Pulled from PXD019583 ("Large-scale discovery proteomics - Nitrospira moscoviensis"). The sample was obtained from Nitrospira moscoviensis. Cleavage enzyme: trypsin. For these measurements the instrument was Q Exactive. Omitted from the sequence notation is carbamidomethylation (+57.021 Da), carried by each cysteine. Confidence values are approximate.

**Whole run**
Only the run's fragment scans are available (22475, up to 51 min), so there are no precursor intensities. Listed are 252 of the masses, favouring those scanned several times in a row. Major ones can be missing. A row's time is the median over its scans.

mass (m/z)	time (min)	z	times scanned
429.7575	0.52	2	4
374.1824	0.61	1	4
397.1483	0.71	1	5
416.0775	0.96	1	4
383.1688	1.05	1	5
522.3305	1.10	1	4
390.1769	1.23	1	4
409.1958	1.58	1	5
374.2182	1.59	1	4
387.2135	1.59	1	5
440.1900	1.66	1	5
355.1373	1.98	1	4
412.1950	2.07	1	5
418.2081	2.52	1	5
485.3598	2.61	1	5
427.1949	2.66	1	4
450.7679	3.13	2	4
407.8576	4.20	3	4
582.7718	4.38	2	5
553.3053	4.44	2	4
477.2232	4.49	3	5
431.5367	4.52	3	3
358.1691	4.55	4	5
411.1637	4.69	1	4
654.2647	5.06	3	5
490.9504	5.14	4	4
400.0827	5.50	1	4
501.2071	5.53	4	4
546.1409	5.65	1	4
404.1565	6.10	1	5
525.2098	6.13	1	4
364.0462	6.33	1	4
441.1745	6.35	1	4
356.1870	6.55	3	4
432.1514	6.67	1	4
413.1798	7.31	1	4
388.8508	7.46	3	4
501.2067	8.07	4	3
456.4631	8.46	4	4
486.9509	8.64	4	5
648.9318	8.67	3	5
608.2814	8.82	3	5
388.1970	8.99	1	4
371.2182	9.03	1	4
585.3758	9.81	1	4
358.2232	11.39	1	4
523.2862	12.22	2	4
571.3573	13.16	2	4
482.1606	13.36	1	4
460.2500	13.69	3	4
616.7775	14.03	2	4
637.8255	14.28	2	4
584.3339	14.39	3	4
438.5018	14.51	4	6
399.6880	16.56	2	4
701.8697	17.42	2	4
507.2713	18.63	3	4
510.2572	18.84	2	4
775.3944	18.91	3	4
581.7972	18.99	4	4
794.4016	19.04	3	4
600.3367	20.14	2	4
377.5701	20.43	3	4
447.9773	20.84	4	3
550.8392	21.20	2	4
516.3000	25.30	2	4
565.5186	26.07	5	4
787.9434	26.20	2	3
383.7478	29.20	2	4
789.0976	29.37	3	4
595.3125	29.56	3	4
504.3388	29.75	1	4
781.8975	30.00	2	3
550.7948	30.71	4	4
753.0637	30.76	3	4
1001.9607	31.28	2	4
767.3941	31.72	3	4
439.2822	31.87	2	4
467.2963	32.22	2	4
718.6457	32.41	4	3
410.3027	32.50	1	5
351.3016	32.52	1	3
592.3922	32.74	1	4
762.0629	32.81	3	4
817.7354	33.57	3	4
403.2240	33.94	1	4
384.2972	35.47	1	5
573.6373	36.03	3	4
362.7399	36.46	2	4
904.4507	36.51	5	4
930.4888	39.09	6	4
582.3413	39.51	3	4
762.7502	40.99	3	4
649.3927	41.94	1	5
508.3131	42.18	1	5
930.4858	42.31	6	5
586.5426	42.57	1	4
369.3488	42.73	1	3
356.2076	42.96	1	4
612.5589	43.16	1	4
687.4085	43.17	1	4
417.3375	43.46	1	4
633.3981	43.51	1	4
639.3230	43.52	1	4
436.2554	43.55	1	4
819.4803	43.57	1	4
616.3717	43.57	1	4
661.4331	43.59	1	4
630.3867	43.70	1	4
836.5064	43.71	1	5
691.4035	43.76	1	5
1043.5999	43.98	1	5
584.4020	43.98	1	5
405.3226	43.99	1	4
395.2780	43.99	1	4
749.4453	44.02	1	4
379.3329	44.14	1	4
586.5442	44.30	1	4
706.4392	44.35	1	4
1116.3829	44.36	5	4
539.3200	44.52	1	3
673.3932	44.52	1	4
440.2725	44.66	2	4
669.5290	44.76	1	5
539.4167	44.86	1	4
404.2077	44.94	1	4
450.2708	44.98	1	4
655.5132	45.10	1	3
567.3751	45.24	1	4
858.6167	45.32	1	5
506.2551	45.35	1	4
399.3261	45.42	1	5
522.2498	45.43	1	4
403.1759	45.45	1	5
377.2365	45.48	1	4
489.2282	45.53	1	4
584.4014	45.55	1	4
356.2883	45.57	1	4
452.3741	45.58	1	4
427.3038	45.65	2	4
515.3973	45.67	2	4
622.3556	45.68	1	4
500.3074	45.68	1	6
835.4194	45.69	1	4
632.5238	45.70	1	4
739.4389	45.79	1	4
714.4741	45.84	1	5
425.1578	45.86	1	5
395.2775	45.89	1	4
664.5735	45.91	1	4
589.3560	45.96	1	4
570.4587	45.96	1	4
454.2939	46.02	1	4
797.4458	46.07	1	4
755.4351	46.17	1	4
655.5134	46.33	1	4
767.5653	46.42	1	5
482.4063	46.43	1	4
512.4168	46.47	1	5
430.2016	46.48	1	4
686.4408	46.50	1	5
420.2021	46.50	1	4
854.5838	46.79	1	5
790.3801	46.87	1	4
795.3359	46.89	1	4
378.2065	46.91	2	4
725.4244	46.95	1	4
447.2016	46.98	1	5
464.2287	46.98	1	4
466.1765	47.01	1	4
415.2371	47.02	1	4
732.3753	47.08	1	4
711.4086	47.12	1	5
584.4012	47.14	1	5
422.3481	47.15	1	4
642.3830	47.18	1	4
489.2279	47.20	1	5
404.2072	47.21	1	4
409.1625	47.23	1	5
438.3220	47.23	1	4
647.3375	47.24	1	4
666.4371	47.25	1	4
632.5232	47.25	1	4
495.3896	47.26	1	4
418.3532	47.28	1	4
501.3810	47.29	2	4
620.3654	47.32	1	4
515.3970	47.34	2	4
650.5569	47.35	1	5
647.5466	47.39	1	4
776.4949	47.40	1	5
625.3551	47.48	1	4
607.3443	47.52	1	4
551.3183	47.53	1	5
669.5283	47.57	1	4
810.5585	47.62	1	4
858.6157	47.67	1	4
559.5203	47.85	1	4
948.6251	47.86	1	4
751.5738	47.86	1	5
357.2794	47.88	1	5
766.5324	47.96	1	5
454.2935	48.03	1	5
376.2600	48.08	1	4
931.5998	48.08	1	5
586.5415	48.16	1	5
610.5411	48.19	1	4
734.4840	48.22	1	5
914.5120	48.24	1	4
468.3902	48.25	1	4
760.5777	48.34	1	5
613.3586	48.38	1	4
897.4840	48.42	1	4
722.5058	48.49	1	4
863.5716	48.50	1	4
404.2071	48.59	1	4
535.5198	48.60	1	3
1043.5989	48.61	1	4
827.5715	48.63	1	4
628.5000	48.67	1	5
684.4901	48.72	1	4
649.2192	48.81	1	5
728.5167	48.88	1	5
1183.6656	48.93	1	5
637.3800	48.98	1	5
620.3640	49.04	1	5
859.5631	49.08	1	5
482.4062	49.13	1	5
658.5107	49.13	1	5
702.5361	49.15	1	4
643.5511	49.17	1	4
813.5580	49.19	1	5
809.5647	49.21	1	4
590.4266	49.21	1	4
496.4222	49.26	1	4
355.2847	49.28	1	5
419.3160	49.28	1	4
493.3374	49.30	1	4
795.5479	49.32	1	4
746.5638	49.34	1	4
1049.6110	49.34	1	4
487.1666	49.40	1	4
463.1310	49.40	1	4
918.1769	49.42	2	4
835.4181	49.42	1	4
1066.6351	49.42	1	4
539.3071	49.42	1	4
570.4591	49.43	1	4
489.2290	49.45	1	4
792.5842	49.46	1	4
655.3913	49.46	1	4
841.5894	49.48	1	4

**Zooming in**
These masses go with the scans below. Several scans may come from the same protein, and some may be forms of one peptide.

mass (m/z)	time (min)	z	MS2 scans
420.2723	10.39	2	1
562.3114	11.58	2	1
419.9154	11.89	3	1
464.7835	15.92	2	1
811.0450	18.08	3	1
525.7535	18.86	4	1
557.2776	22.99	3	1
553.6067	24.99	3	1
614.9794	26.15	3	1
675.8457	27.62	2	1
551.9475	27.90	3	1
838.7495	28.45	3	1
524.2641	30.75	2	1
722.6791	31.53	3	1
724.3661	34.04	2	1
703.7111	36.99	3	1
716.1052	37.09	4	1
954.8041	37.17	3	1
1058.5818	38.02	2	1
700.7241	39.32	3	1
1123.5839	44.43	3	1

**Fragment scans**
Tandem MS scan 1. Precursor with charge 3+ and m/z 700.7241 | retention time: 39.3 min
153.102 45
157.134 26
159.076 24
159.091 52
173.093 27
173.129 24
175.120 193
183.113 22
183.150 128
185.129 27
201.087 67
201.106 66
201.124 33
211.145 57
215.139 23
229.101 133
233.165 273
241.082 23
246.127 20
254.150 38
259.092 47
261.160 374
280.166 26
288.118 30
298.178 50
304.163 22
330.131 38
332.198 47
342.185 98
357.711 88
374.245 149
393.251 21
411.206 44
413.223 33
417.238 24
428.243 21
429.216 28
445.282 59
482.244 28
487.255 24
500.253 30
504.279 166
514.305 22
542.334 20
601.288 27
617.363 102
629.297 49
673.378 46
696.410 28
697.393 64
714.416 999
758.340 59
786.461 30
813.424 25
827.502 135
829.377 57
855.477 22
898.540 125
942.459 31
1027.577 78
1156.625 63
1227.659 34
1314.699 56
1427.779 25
Peptide call: IFLAPMLSAEEALPLSLER, confident
Ions assigned: 714.416 is y6, 261.160 is b2, 233.165 is a2, 175.120 is y1, 504.279 is y4, 374.245 is b3, 827.502 is y7, 229.101 is internal PM, 183.150 is internal LP-CO, 898.540 is y8, 617.363 is y5, 342.185 is internal PML, 357.711 is y6 2+, 1027.577 is y9, 201.087 is internal AE, 201.106 is internal PM-CO, 697.393 is y6-NH3, 1156.625 is y10, 445.282 is b4, 211.145 is internal LP, 1314.699 is y12, 298.178 is internal PLS, 629.297 is internal PMLSAE, 259.092 is internal EE, 332.198 is internal FLA, 673.378 is b6, 330.131 is internal AEE, 1227.659 is y11, 413.223 is internal LAPM, 201.124 is internal LS, 786.461 is b7, 288.118 is internal SAE, 500.253 is internal PMLSA, 429.216 is internal PMLS, 696.410 is y6-H2O, 185.129 is internal LA, 173.093 is internal AE-CO, 280.166 is internal PLS-H2O, 157.134 is internal LA-CO, 1427.779 is y13, 159.076 is internal SA, 173.129 is internal LS-CO, 487.255 is y4-NH3, 241.082 is internal EE-H2O, 304.163 is y2, 855.477 is b8-H2O, 183.113 is internal LS-H2O, 542.334 is b5

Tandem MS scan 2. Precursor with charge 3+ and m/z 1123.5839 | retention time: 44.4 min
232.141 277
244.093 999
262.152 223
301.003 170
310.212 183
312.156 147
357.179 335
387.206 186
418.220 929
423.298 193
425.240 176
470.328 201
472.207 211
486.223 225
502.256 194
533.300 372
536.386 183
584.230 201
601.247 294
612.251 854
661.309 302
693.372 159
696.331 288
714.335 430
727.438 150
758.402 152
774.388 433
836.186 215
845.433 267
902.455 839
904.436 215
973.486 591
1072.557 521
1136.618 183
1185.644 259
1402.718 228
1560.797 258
Peptide call: DQLEDLPVIILVNEGSASASEIVAGALQDWGR isolated at M+3, leaning; or DQLEDLPVIILVN(deam)EGSASASEIVAGALQDWGR isolated at M+2, doubtful
Ions assigned under the best match: 244.093 is b2, 418.220 is y3, 902.455 is y8, 973.486 is y9, 1072.557 is y10, 774.388 is y6, 714.335 is b6, 357.179 is b3, 661.309 is y5, 601.247 is b5, 696.331 is b6-H2O, 232.141 is y2, 845.433 is y7, 1185.644 is y11, 486.223 is b4, 584.230 is b5-NH3, 423.298 is internal LPVI, 310.212 is internal LPV, 1136.618 is b10, 536.386 is internal PVIIL, 425.240 is internal DLPV

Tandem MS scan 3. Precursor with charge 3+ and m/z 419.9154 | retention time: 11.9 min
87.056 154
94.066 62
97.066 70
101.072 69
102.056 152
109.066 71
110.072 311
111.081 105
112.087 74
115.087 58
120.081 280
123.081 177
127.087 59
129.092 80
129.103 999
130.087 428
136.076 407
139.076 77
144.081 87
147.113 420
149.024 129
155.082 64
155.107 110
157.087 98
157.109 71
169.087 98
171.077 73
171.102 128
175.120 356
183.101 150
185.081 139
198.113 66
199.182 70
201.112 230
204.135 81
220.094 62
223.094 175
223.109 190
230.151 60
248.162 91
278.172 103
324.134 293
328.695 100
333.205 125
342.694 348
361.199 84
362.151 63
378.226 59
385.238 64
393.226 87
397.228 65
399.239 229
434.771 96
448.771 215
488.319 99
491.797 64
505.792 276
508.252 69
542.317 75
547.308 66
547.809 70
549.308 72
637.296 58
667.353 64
Peptide call: RRLEELVNTK, confident
Ions assigned: 129.103 is y1-H2O, 130.087 is y1-NH3, 147.113 is y1, 342.694 is b5 2+, 505.792 is b8 2+, 399.239 is b6 2+, 448.771 is b7 2+, 87.056 is immonium N, 102.056 is immonium E, 278.172 is b4 2+, 248.162 is y2, 542.317 is y9-H2O 2+, 112.087 is immonium R-NH3, 157.109 is b2 2+, 547.809 is b9-H2O 2+ iso1, 547.308 is b9-H2O 2+, 667.353 is b5-NH3, 230.151 is y2-H2O

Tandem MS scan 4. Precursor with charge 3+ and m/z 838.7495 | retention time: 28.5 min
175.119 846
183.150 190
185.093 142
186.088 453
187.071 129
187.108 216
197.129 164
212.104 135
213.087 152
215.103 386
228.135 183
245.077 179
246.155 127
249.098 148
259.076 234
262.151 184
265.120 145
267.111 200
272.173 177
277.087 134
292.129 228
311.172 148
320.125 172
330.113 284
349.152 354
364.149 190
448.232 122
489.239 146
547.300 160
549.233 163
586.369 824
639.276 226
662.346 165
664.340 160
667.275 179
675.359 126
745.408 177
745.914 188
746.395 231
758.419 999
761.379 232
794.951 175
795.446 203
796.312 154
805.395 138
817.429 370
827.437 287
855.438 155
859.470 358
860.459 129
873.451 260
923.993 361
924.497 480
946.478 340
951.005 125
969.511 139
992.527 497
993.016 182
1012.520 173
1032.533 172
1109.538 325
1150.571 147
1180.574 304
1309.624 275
Peptide call: VDEGEHEEVLAYLRN(deam)GDGVALAR isolated at M+1, leaning
Ions assigned: 758.419 is y8, 175.119 is y1, 586.369 is y6, 992.527 is y18 2+, 924.497 is y17 2+ iso1, 215.103 is b2, 923.993 is y17 2+, 859.470 is y16 2+, 873.451 is y9, 639.276 is a6, 187.108 is a2, 795.446 is y15 2+ iso1, 745.914 is y14 2+ iso1, 228.135 is internal GVA, 667.275 is b6, 745.408 is y14 2+, 794.951 is y15 2+, 1012.520 is y10-NH3, 855.438 is y9-H2O, 796.312 is b7, 805.395 is y22 3+, 246.155 is y2

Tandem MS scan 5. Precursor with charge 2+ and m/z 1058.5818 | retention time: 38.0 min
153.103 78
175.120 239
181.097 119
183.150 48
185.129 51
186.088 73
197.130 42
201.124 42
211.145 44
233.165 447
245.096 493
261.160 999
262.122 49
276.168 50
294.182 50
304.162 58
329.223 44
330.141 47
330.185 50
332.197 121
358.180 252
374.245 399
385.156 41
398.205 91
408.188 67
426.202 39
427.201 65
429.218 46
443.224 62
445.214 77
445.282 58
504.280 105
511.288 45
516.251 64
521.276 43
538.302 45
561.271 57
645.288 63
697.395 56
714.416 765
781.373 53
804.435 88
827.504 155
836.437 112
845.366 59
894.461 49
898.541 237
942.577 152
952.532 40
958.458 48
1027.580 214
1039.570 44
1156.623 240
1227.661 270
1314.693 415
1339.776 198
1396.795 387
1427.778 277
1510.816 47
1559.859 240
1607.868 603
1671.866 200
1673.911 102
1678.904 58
Compared with scan 1, this peptide measures about 16.00 Da heavier. Recurring here: scan 1's y6, y7, y8, y9, y10, y11, y12 and y13.
Peptide call: IFLAPM(ox)LSAEEALPLSLER, fairly confident
Ions assigned: 261.160 is b2, 714.416 is y6, 1607.868 is y15-CH4SO, 245.096 is internal PM(ox), 233.165 is a2, 1314.693 is y12, 374.245 is b3, 1427.778 is y13, 1227.661 is y11, 358.180 is internal PM(ox)L, 1156.623 is y10, 175.120 is y1, 898.541 is y8, 1027.580 is y9, 1671.866 is y15, 827.504 is y7, 332.197 is internal FLA, 836.437 is y15 2+, 504.280 is y4, 804.435 is y15-CH4SO 2+, 445.214 is internal PM(ox)LS, 516.251 is internal PM(ox)LSA, 1678.904 is y16-CH4SO, 445.282 is b4, 304.162 is y2, 697.395 is y6-NH3, 185.129 is internal LA, 183.150 is internal LP-CO, 1510.816 is y14-CH4SO, 429.218 is internal LAPM(ox), 211.145 is internal LP, 201.124 is internal LS

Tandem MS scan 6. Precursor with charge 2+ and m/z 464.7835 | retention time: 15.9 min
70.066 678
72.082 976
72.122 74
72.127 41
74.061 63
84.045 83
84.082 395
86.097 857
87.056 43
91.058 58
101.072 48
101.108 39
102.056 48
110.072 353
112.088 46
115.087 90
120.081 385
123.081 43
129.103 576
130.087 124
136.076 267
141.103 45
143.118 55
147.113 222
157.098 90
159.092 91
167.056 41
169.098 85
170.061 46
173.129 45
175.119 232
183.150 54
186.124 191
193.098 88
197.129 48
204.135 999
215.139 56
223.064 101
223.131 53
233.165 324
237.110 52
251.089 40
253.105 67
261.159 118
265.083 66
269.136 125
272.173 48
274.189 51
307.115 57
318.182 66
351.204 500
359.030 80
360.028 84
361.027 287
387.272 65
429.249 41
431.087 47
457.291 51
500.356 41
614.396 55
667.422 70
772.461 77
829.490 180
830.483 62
Peptide call: VGGTNLLVR, fairly confident
Ions assigned: 72.082 is immonium V, 86.097 is immonium L/I, 129.103 is a2, 175.119 is y1, 186.124 is a3, 829.490 is y8, 157.098 is b2, 387.272 is y3, 74.061 is immonium T, 614.396 is y5, 274.189 is y2, 112.088 is immonium R-NH3, 87.056 is immonium N, 500.356 is y4

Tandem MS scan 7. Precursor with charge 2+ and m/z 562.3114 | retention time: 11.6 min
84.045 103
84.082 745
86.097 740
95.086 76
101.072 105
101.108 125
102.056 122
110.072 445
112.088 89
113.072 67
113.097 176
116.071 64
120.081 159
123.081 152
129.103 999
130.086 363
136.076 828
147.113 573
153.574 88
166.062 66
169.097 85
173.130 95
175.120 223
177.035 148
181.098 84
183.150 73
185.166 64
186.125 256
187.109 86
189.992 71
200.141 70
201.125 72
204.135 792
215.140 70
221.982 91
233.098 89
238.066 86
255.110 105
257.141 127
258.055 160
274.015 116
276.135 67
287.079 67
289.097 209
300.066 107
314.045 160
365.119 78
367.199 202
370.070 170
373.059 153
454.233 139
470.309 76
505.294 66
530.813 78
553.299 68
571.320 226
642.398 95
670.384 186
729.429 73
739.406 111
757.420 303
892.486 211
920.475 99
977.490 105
Peptide call: DRVTVVSYGK, confident
Ions assigned: 129.103 is y1-H2O, 136.076 is immonium Y, 204.135 is y2, 84.082 is immonium K-NH3, 147.113 is y1, 130.086 is y1-NH3, 757.420 is b7, 186.125 is y2-H2O, 571.320 is b5, 892.486 is a8, 367.199 is y3, 670.384 is b6, 454.233 is y4, 101.108 is immonium K, 739.406 is b7-H2O, 977.490 is b9, 255.110 is b2-NH3, 920.475 is b8, 642.398 is a6, 112.088 is immonium R-NH3, 187.109 is y2-NH3, 729.429 is a7, 553.299 is y5

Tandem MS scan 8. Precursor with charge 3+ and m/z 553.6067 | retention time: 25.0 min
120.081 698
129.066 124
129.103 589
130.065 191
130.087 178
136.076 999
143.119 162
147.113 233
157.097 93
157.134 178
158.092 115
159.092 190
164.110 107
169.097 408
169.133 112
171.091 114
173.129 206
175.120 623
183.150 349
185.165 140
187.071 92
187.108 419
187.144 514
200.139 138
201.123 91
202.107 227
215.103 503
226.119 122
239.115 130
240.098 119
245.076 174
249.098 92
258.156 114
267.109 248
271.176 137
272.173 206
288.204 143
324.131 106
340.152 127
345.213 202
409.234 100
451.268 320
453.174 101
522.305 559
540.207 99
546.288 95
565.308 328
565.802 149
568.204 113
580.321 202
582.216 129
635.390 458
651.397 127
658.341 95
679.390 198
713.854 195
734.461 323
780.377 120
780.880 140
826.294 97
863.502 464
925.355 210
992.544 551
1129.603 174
Peptide call: VDEGEHEEVLAYLR, confident
Ions assigned: 136.076 is immonium Y, 175.120 is y1, 522.305 is y4, 992.544 is y8, 215.103 is b2, 863.502 is y7, 635.390 is y5, 187.108 is a2, 565.308 is y9 2+, 734.461 is y6, 451.268 is y3, 267.109 is internal EH, 925.355 is b8, 713.854 is y12-H2O 2+, 245.076 is internal DE, 1129.603 is y9, 288.204 is y2, 780.880 is y13 2+ iso1, 271.176 is y2-NH3, 239.115 is internal EH-CO, 780.377 is y13 2+, 158.092 is y1-NH3, 324.131 is internal GEH, 453.174 is internal EGEH, 658.341 is y11 2+, 249.098 is internal EH-H2O, 187.071 is internal EG

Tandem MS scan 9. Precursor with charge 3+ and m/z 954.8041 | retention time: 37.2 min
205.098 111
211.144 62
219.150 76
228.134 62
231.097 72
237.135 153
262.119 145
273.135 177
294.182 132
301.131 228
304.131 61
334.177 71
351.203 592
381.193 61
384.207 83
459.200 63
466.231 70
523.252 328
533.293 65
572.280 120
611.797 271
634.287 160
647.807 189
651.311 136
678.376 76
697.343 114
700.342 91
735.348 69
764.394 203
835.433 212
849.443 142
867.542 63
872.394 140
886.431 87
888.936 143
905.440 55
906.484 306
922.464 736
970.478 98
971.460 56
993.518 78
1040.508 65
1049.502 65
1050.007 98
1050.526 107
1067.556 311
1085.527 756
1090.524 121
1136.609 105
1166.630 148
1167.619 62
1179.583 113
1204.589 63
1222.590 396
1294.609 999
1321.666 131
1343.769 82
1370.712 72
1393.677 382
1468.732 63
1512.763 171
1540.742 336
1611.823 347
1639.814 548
Peptide call: GFGFIRLDSGEDVFVHYSALQGDGFK isolated at M+1, confident
Ions assigned: 1294.609 is b12, 1085.527 is y10, 922.464 is y9, 351.203 is y3, 1639.814 is b15, 1222.590 is y11, 1393.677 is b13, 1611.823 is a15, 1540.742 is b14, 523.252 is y5, 906.484 is b8, 611.797 is y11 2+, 301.131 is internal HY, 835.433 is y8, 764.394 is y7, 647.807 is b12 2+, 273.135 is internal HY-CO, 634.287 is y6-NH3, 237.135 is internal VH, 262.119 is b3, 888.936 is b16 2+, 651.311 is y6, 294.182 is y2, 1321.666 is y12, 697.343 is b13 2+, 1179.583 is b11, 205.098 is b2, 970.478 is b17 2+, 1050.007 is b19 2+ iso1, 384.207 is internal FVH, 993.518 is b9, 678.376 is b6, 334.177 is y3-NH3, 466.231 is y4, 1049.502 is b19 2+, 1040.508 is b19-H2O 2+, 1468.732 is y13, 459.200 is internal HYSA, 905.440 is y9-NH3

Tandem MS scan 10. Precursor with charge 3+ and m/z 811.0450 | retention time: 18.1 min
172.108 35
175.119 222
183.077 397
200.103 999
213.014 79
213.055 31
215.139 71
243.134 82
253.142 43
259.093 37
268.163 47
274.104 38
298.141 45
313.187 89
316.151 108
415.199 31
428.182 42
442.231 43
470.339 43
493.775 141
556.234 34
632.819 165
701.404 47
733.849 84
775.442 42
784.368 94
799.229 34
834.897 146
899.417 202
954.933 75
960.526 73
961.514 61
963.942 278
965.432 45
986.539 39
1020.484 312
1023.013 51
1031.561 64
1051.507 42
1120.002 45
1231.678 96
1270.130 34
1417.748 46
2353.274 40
Peptide call: no reliable match
A peptide near this m/z would explain some peaks: ISDAPSGGEQASVSLAGQSAQVSRK [z=3] - 316.151 is b3, 775.442 is y7, 960.526 is y9, 1031.561 is y10, 1231.678 is y12

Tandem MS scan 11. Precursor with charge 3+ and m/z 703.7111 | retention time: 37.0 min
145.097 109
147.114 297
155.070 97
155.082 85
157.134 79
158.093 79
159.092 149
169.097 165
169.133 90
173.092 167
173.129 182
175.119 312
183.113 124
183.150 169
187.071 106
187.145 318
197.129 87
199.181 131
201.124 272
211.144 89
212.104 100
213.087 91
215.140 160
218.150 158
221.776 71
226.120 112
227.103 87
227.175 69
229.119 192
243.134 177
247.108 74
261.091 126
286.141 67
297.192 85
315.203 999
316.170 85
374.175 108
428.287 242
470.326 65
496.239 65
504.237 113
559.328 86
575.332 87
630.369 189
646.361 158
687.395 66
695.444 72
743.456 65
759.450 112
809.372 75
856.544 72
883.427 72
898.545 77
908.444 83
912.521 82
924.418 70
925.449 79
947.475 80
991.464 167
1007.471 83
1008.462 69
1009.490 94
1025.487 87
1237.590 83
Peptide call: TAFRMDSVTVELLAM(ox)LPAK, leaning; or TAFRM(ox)DSVTVELLAMLPAK, doubtful
Ions assigned under the best match: 315.203 is y3, 147.114 is y1, 201.124 is y2-NH3, 428.287 is y4, 991.464 is b9-H2O, 173.092 is b2, 218.150 is y2, 646.361 is y6, 759.450 is y7, 145.097 is a2, 1009.490 is b9, 575.332 is y5, 155.082 is b2-H2O, 297.192 is y3-H2O, 908.444 is b8, 1237.590 is b11, 809.372 is b7, 695.444 is y7-CH4SO, 496.239 is b9-H2O 2+

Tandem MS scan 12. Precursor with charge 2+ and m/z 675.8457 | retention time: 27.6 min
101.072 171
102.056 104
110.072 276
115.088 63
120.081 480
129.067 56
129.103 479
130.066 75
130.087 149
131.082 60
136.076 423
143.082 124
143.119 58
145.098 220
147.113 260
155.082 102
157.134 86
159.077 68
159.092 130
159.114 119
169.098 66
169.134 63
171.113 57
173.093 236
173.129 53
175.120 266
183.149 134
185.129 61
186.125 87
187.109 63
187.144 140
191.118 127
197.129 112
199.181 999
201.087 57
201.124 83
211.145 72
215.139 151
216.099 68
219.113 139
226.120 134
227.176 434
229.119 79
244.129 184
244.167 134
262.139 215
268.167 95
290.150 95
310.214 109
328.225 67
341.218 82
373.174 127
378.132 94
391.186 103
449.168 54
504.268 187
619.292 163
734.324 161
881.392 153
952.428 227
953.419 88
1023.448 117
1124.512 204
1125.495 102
Peptide call: ILTAAFDDLEDK, confident
Ions assigned: 199.181 is a2, 120.081 is immonium F, 129.103 is y1-H2O, 227.176 is b2, 147.113 is y1, 173.093 is internal TA, 952.428 is y8, 145.098 is internal TA-CO, 262.139 is y2, 1124.512 is y10, 504.268 is y4, 244.129 is y2-H2O, 619.292 is y5, 734.324 is y6, 881.392 is y7, 215.139 is internal LT, 130.087 is y1-NH3, 187.144 is internal LT-CO, 219.113 is internal AF, 373.174 is y3-H2O, 191.118 is internal AF-CO, 143.082 is internal AA, 197.129 is internal LT-H2O, 310.214 is b3-H2O, 102.056 is immonium E, 391.186 is y3, 155.082 is internal TA-H2O, 290.150 is internal AAF, 378.132 is internal FDD, 201.124 is internal DL-CO, 229.119 is internal DL, 328.225 is b3, 115.088 is internal AA-CO, 449.168 is internal AFDD

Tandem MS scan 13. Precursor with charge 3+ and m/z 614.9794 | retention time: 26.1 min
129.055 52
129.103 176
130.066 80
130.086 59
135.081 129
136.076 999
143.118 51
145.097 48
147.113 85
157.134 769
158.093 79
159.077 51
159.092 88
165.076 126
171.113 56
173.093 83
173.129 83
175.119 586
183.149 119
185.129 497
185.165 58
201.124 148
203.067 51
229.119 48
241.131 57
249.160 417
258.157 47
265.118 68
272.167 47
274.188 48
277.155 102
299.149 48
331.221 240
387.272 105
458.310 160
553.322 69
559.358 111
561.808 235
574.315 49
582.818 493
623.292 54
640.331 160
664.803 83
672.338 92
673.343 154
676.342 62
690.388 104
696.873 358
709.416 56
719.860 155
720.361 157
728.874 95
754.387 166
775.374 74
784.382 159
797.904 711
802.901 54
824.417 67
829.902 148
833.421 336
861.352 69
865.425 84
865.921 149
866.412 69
Peptide call: LASDIDNGFRGYVLM(ox)R, fairly confident
Ions assigned: 136.076 is immonium Y, 157.134 is a2, 797.904 is y14-CH4SO 2+, 175.119 is y1, 185.129 is b2, 696.873 is y12-CH4SO 2+, 833.421 is y15-CH4SO 2+, 754.387 is y6, 640.331 is y11-CH4SO 2+, 720.361 is y12-NH3 2+, 719.860 is y12-H2O 2+, 865.921 is y15 2+ iso1, 829.902 is y14 2+, 728.874 is y12 2+, 672.338 is y11 2+, 865.425 is y15 2+, 158.093 is y1-NH3, 258.157 is y2-CH4SO

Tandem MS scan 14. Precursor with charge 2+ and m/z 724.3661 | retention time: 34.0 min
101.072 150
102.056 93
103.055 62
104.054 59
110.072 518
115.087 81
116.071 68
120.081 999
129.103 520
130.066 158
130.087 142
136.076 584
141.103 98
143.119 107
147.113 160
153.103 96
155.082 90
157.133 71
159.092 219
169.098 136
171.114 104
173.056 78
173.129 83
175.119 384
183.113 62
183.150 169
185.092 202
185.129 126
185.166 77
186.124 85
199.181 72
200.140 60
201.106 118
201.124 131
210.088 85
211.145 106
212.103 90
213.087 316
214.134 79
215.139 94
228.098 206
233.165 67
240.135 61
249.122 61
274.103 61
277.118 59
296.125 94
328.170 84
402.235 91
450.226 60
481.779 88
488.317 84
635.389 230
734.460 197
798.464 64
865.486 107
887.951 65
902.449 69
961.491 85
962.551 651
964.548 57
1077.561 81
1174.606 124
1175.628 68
Peptide call: DGTPDPMVFTLVR, confident
Ions assigned: 120.081 is immonium F, 962.551 is y8, 175.119 is y1, 635.389 is y5, 734.460 is y6, 1174.606 is y10, 865.486 is y7, 481.779 is y8 2+, 328.170 is internal PMV, 488.317 is y4, 1077.561 is y9, 173.056 is b2, 274.103 is b3, 104.054 is immonium M

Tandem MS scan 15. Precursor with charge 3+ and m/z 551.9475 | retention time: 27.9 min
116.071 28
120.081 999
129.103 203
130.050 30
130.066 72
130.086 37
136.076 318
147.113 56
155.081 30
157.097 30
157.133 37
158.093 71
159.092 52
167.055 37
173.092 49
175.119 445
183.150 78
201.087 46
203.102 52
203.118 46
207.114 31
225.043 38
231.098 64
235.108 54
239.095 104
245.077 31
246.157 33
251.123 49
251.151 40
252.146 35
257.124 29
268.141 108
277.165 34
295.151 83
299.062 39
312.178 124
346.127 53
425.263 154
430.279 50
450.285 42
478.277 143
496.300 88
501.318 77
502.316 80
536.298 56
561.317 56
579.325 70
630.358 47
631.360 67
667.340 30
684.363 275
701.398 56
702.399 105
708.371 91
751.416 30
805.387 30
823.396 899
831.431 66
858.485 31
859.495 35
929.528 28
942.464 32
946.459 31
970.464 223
Peptide call: (pyro)-QRPITEDFMGALHR, confident
Ions assigned: 120.081 is immonium F, 823.396 is b7, 175.119 is y1, 684.363 is y6, 970.464 is b8, 425.263 is y3, 478.277 is b4, 312.178 is y2, 268.141 is b2, 708.371 is b6, 496.300 is y4, 295.151 is y2-NH3, 158.093 is y1-NH3, 579.325 is b5, 831.431 is y7, 231.098 is internal TE, 561.317 is b5-H2O, 536.298 is y5-NH3, 346.127 is internal TED, 203.102 is internal TE-CO, 450.285 is a4, 251.151 is internal LH, 277.165 is y5 2+, 942.464 is a8, 245.077 is internal ED, 946.459 is y8, 667.340 is y6-NH3, 805.387 is b7-H2O

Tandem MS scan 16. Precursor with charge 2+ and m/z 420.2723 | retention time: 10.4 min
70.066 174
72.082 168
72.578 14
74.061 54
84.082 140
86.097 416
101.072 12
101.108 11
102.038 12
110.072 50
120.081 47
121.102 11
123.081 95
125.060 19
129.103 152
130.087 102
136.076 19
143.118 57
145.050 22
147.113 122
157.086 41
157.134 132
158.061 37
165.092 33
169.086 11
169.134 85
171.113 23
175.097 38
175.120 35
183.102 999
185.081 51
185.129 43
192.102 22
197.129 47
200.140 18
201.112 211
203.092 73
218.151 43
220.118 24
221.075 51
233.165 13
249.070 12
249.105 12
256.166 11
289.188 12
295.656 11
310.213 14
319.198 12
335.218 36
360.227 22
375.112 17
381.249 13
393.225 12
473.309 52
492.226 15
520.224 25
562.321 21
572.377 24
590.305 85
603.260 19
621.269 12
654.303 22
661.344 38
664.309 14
Peptide call: VAPVIAAAK, confident
Ions assigned: 86.097 is immonium L/I, 70.066 is immonium P, 72.082 is immonium V, 129.103 is y1-H2O, 84.082 is immonium K-NH3, 147.113 is y1, 130.087 is y1-NH3, 143.118 is a2, 473.309 is y5, 218.151 is y2, 335.218 is y7 2+, 572.377 is y6, 171.113 is b2, 360.227 is y4, 200.140 is y2-H2O, 310.213 is internal PVI, 381.249 is internal APVI, 289.188 is y3, 101.108 is immonium K, 256.166 is internal IAA

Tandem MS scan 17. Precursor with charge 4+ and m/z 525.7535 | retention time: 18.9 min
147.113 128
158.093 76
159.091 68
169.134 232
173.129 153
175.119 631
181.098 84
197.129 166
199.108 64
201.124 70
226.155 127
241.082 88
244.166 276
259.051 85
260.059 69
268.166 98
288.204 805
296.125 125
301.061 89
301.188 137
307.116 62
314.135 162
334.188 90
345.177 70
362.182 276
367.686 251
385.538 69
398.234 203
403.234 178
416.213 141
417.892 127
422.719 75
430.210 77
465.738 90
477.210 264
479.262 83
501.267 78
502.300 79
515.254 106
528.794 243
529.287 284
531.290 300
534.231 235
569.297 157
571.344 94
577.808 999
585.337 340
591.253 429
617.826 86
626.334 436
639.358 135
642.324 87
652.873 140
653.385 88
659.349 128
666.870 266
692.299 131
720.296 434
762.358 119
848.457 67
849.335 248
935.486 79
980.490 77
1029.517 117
Peptide call: (pyro)-QLHDGGEEPPFDRHVVER, confident
Ions assigned: 577.808 is y9 2+, 175.119 is y1, 626.334 is y10 2+, 720.296 is b7, 591.253 is b6, 529.287 is y8 2+, 362.182 is b3, 477.210 is b4, 849.335 is b8, 534.231 is b5, 398.234 is y6 2+, 403.234 is y3, 197.129 is a2, 569.297 is y9-NH3 2+, 639.358 is y5, 692.299 is a7, 417.892 is y10 3+, 334.188 is a3, 617.826 is y10-NH3 2+, 502.300 is y4, 158.093 is y1-NH3, 385.538 is y9 3+

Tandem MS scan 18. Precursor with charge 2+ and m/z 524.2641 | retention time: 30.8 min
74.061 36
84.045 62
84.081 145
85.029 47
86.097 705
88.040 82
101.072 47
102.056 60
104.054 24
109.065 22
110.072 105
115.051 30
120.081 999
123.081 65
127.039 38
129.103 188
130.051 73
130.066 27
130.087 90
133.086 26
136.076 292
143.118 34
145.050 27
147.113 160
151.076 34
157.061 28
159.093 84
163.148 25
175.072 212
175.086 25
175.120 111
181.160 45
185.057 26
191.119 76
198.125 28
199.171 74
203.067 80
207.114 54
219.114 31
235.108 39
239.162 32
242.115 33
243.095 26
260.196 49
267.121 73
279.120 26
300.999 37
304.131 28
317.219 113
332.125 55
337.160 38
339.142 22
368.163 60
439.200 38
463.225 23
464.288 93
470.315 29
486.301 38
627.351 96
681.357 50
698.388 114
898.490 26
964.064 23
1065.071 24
Peptide call: DSFAYFGLK, confident
Ions assigned: 120.081 is immonium F, 86.097 is immonium L/I, 136.076 is immonium Y, 175.072 is a2, 129.103 is y1-H2O, 147.113 is y1, 84.081 is immonium K-NH3, 698.388 is y6, 317.219 is y3, 627.351 is y5, 464.288 is y4, 130.087 is y1-NH3, 88.040 is a1, 203.067 is b2, 191.119 is internal FA-CO, 368.163 is internal YFG, 332.125 is b3-H2O, 207.114 is internal SF-CO, 681.357 is y6-NH3, 260.196 is y2, 235.108 is internal SF, 439.200 is internal AYFG, 219.114 is internal FA, 185.057 is b2-H2O

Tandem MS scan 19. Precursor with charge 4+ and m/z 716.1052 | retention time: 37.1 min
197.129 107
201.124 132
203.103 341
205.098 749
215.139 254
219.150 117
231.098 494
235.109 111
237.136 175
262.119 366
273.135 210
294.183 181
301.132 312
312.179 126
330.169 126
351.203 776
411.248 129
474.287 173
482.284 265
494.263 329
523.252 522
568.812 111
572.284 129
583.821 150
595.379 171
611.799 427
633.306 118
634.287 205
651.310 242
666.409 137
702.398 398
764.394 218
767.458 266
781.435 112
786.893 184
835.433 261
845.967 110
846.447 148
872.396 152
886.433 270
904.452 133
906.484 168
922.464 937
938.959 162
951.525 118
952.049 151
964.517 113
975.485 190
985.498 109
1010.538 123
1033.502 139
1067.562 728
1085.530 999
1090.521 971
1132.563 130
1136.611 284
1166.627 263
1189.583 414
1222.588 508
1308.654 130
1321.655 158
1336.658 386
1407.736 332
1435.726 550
Peptide call: GFGFIRLDSGEDVFVHYSALQGDGFK, confident
Ions assigned: 1085.530 is y10, 922.464 is y9, 351.203 is y3, 205.098 is b2, 523.252 is y5, 1222.588 is y11, 611.799 is y11 2+, 1189.583 is b22-H2O 2+, 262.119 is b3, 301.132 is internal HY, 886.433 is y24 3+, 835.433 is y8, 651.310 is y6, 764.394 is y7, 273.135 is internal HY-CO, 634.287 is y6-NH3, 294.183 is y2, 237.136 is internal VH, 474.287 is internal GFIR, 906.484 is b8, 1321.655 is y12, 904.452 is y9-H2O, 633.306 is y6-H2O

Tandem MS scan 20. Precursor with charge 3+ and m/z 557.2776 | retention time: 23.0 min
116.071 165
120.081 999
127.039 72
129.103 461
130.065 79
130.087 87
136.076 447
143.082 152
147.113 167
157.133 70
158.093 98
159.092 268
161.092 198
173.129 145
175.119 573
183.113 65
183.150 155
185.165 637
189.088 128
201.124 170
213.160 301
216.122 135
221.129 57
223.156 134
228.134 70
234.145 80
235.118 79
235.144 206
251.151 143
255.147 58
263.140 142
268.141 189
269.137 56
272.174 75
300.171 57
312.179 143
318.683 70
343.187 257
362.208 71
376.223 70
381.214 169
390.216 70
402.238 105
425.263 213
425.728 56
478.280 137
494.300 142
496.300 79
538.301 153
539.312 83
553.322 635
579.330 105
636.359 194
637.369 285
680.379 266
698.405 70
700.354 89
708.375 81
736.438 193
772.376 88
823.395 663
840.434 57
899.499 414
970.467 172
Compared with scan 15, this peptide measures about 15.99 Da heavier. Shared peaks include that scan's b5, b6, b7, b8, y1, y2, y3 and y4. Moved by the same mass: scan 15's y6 to 700.354.
Peptide call: (pyro)-QRPITEDFM(ox)GALHR, confident
Ions assigned: 120.081 is immonium F, 823.395 is b7, 553.322 is y5, 175.119 is y1, 680.379 is a6, 425.263 is y3, 636.359 is y6-CH4SO, 268.141 is b2, 970.467 is b8, 312.179 is y2, 478.280 is b4, 579.330 is b5, 158.093 is y1-NH3, 700.354 is y6, 708.375 is b6, 496.300 is y4

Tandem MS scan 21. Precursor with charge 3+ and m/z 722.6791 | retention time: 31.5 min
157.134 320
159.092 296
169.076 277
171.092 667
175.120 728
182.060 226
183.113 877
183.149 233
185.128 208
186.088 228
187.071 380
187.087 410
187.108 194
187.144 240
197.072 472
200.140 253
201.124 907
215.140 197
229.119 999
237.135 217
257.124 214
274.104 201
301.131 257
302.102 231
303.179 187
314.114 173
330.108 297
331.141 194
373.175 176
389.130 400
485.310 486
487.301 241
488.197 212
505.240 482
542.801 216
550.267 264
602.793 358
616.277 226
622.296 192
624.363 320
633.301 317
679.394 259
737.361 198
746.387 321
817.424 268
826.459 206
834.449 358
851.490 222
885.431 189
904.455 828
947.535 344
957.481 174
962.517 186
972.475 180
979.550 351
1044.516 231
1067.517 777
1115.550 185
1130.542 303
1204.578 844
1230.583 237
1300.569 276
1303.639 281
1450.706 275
Peptide call: LDSGEDVFVHYSALQGD(-h2o)GFK, fairly confident
Ions assigned: 229.119 is b2, 201.124 is a2, 1204.578 is y11, 904.455 is y9, 1067.517 is y10, 505.240 is y5, 389.130 is internal DSGE, 602.793 is y11 2+, 746.387 is y7, 633.301 is y6, 1303.639 is y12, 1450.706 is y13, 817.424 is y8, 550.267 is b10 2+, 616.277 is y6-NH3, 274.104 is internal SGE, 373.175 is b4

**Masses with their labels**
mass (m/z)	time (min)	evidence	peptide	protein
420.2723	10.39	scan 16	VAPVIAAAK	pal
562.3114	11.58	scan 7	DRVTVVSYGK	pal
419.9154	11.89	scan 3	RRLEELVNTK	CHASE3 domain-containing protein (A0A0K2GJ01)
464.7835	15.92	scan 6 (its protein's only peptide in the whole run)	VGGTNLLVR	murB (rests on one peptide)
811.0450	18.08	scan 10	not assigned	-
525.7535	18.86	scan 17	(pyro)-QLHDGGEEPPFDRHVVER	tolQ
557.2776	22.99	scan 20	(pyro)-QRPITEDFM(ox)GALHR	Lipoprotein (A0A0K2G8H7)
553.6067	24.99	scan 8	VDEGEHEEVLAYLR	CHASE3 domain-containing protein (A0A0K2GJ01)
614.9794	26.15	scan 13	LASDIDNGFRGYVLM(ox)R	CHASE3 domain-containing protein (A0A0K2GJ01)
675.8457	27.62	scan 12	ILTAAFDDLEDK	CHASE3 domain-containing protein (A0A0K2GJ01)
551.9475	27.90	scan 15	(pyro)-QRPITEDFMGALHR	Lipoprotein (A0A0K2G8H7)
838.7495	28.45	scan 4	VDEGEHEEVLAYLRN(deam)GDGVALAR isolated at M+1 (uncertain)	CHASE3 domain-containing protein (A0A0K2GJ01), if the peptide is right
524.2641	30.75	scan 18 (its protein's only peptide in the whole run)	DSFAYFGLK	Putative 2-oxoglutarate-Fe(II) oxygenase superfamily (A0A0K2G7K3) (rests on one peptide)
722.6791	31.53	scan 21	LDSGEDVFVHYSALQGD(-h2o)GFK	cspE
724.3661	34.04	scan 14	DGTPDPMVFTLVR	ctpA
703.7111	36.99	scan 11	TAFRMDSVTVELLAM(ox)LPAK (site uncertain)	tolQ
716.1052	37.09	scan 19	GFGFIRLDSGEDVFVHYSALQGDGFK	cspE
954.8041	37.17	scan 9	GFGFIRLDSGEDVFVHYSALQGDGFK isolated at M+1	cspE
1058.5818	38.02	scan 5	IFLAPM(ox)LSAEEALPLSLER	CHASE3 domain-containing protein (A0A0K2GJ01)
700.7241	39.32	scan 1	IFLAPMLSAEEALPLSLER	CHASE3 domain-containing protein (A0A0K2GJ01)
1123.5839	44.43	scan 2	DQLEDLPVIILVNEGSASASEIVAGALQDWGR isolated at M+3 (uncertain)	ctpA

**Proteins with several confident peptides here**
- Scans 1, 3, 5, 8, 12 and 13: 5 peptides of CHASE3 domain-containing protein (NITMOv2_4532, A0A0K2GJ01). These scans cover residues 59-74, 77-95, 115-124, 131-144 and 154-165 of its 213 residues. Scan 4 may belong here too.
- Scans 2 and 14: 2 peptides of Carboxy-terminal-processing protease (ctpA, A0A0K2GG72). These scans cover residues 172-184 and 279-310 of its 442 residues.
- Scans 7 and 16: 2 peptides of Peptidoglycan-associated lipoprotein (pal, A0A0K2GBE8). These scans cover residues 59-67 and 165-174 of its 199 residues.
- Scans 9, 19 and 21: 2 peptides of DNA-binding transcriptional repressor (cspE, A0A0K2GBE9). These scans cover residues 15-40 of its 72 residues.
- Scans 11 and 17: 2 peptides of Protein TolQ (tolQ, A0A0K2GHI7). These scans cover residues 94-111 and 203-221 of its 231 residues.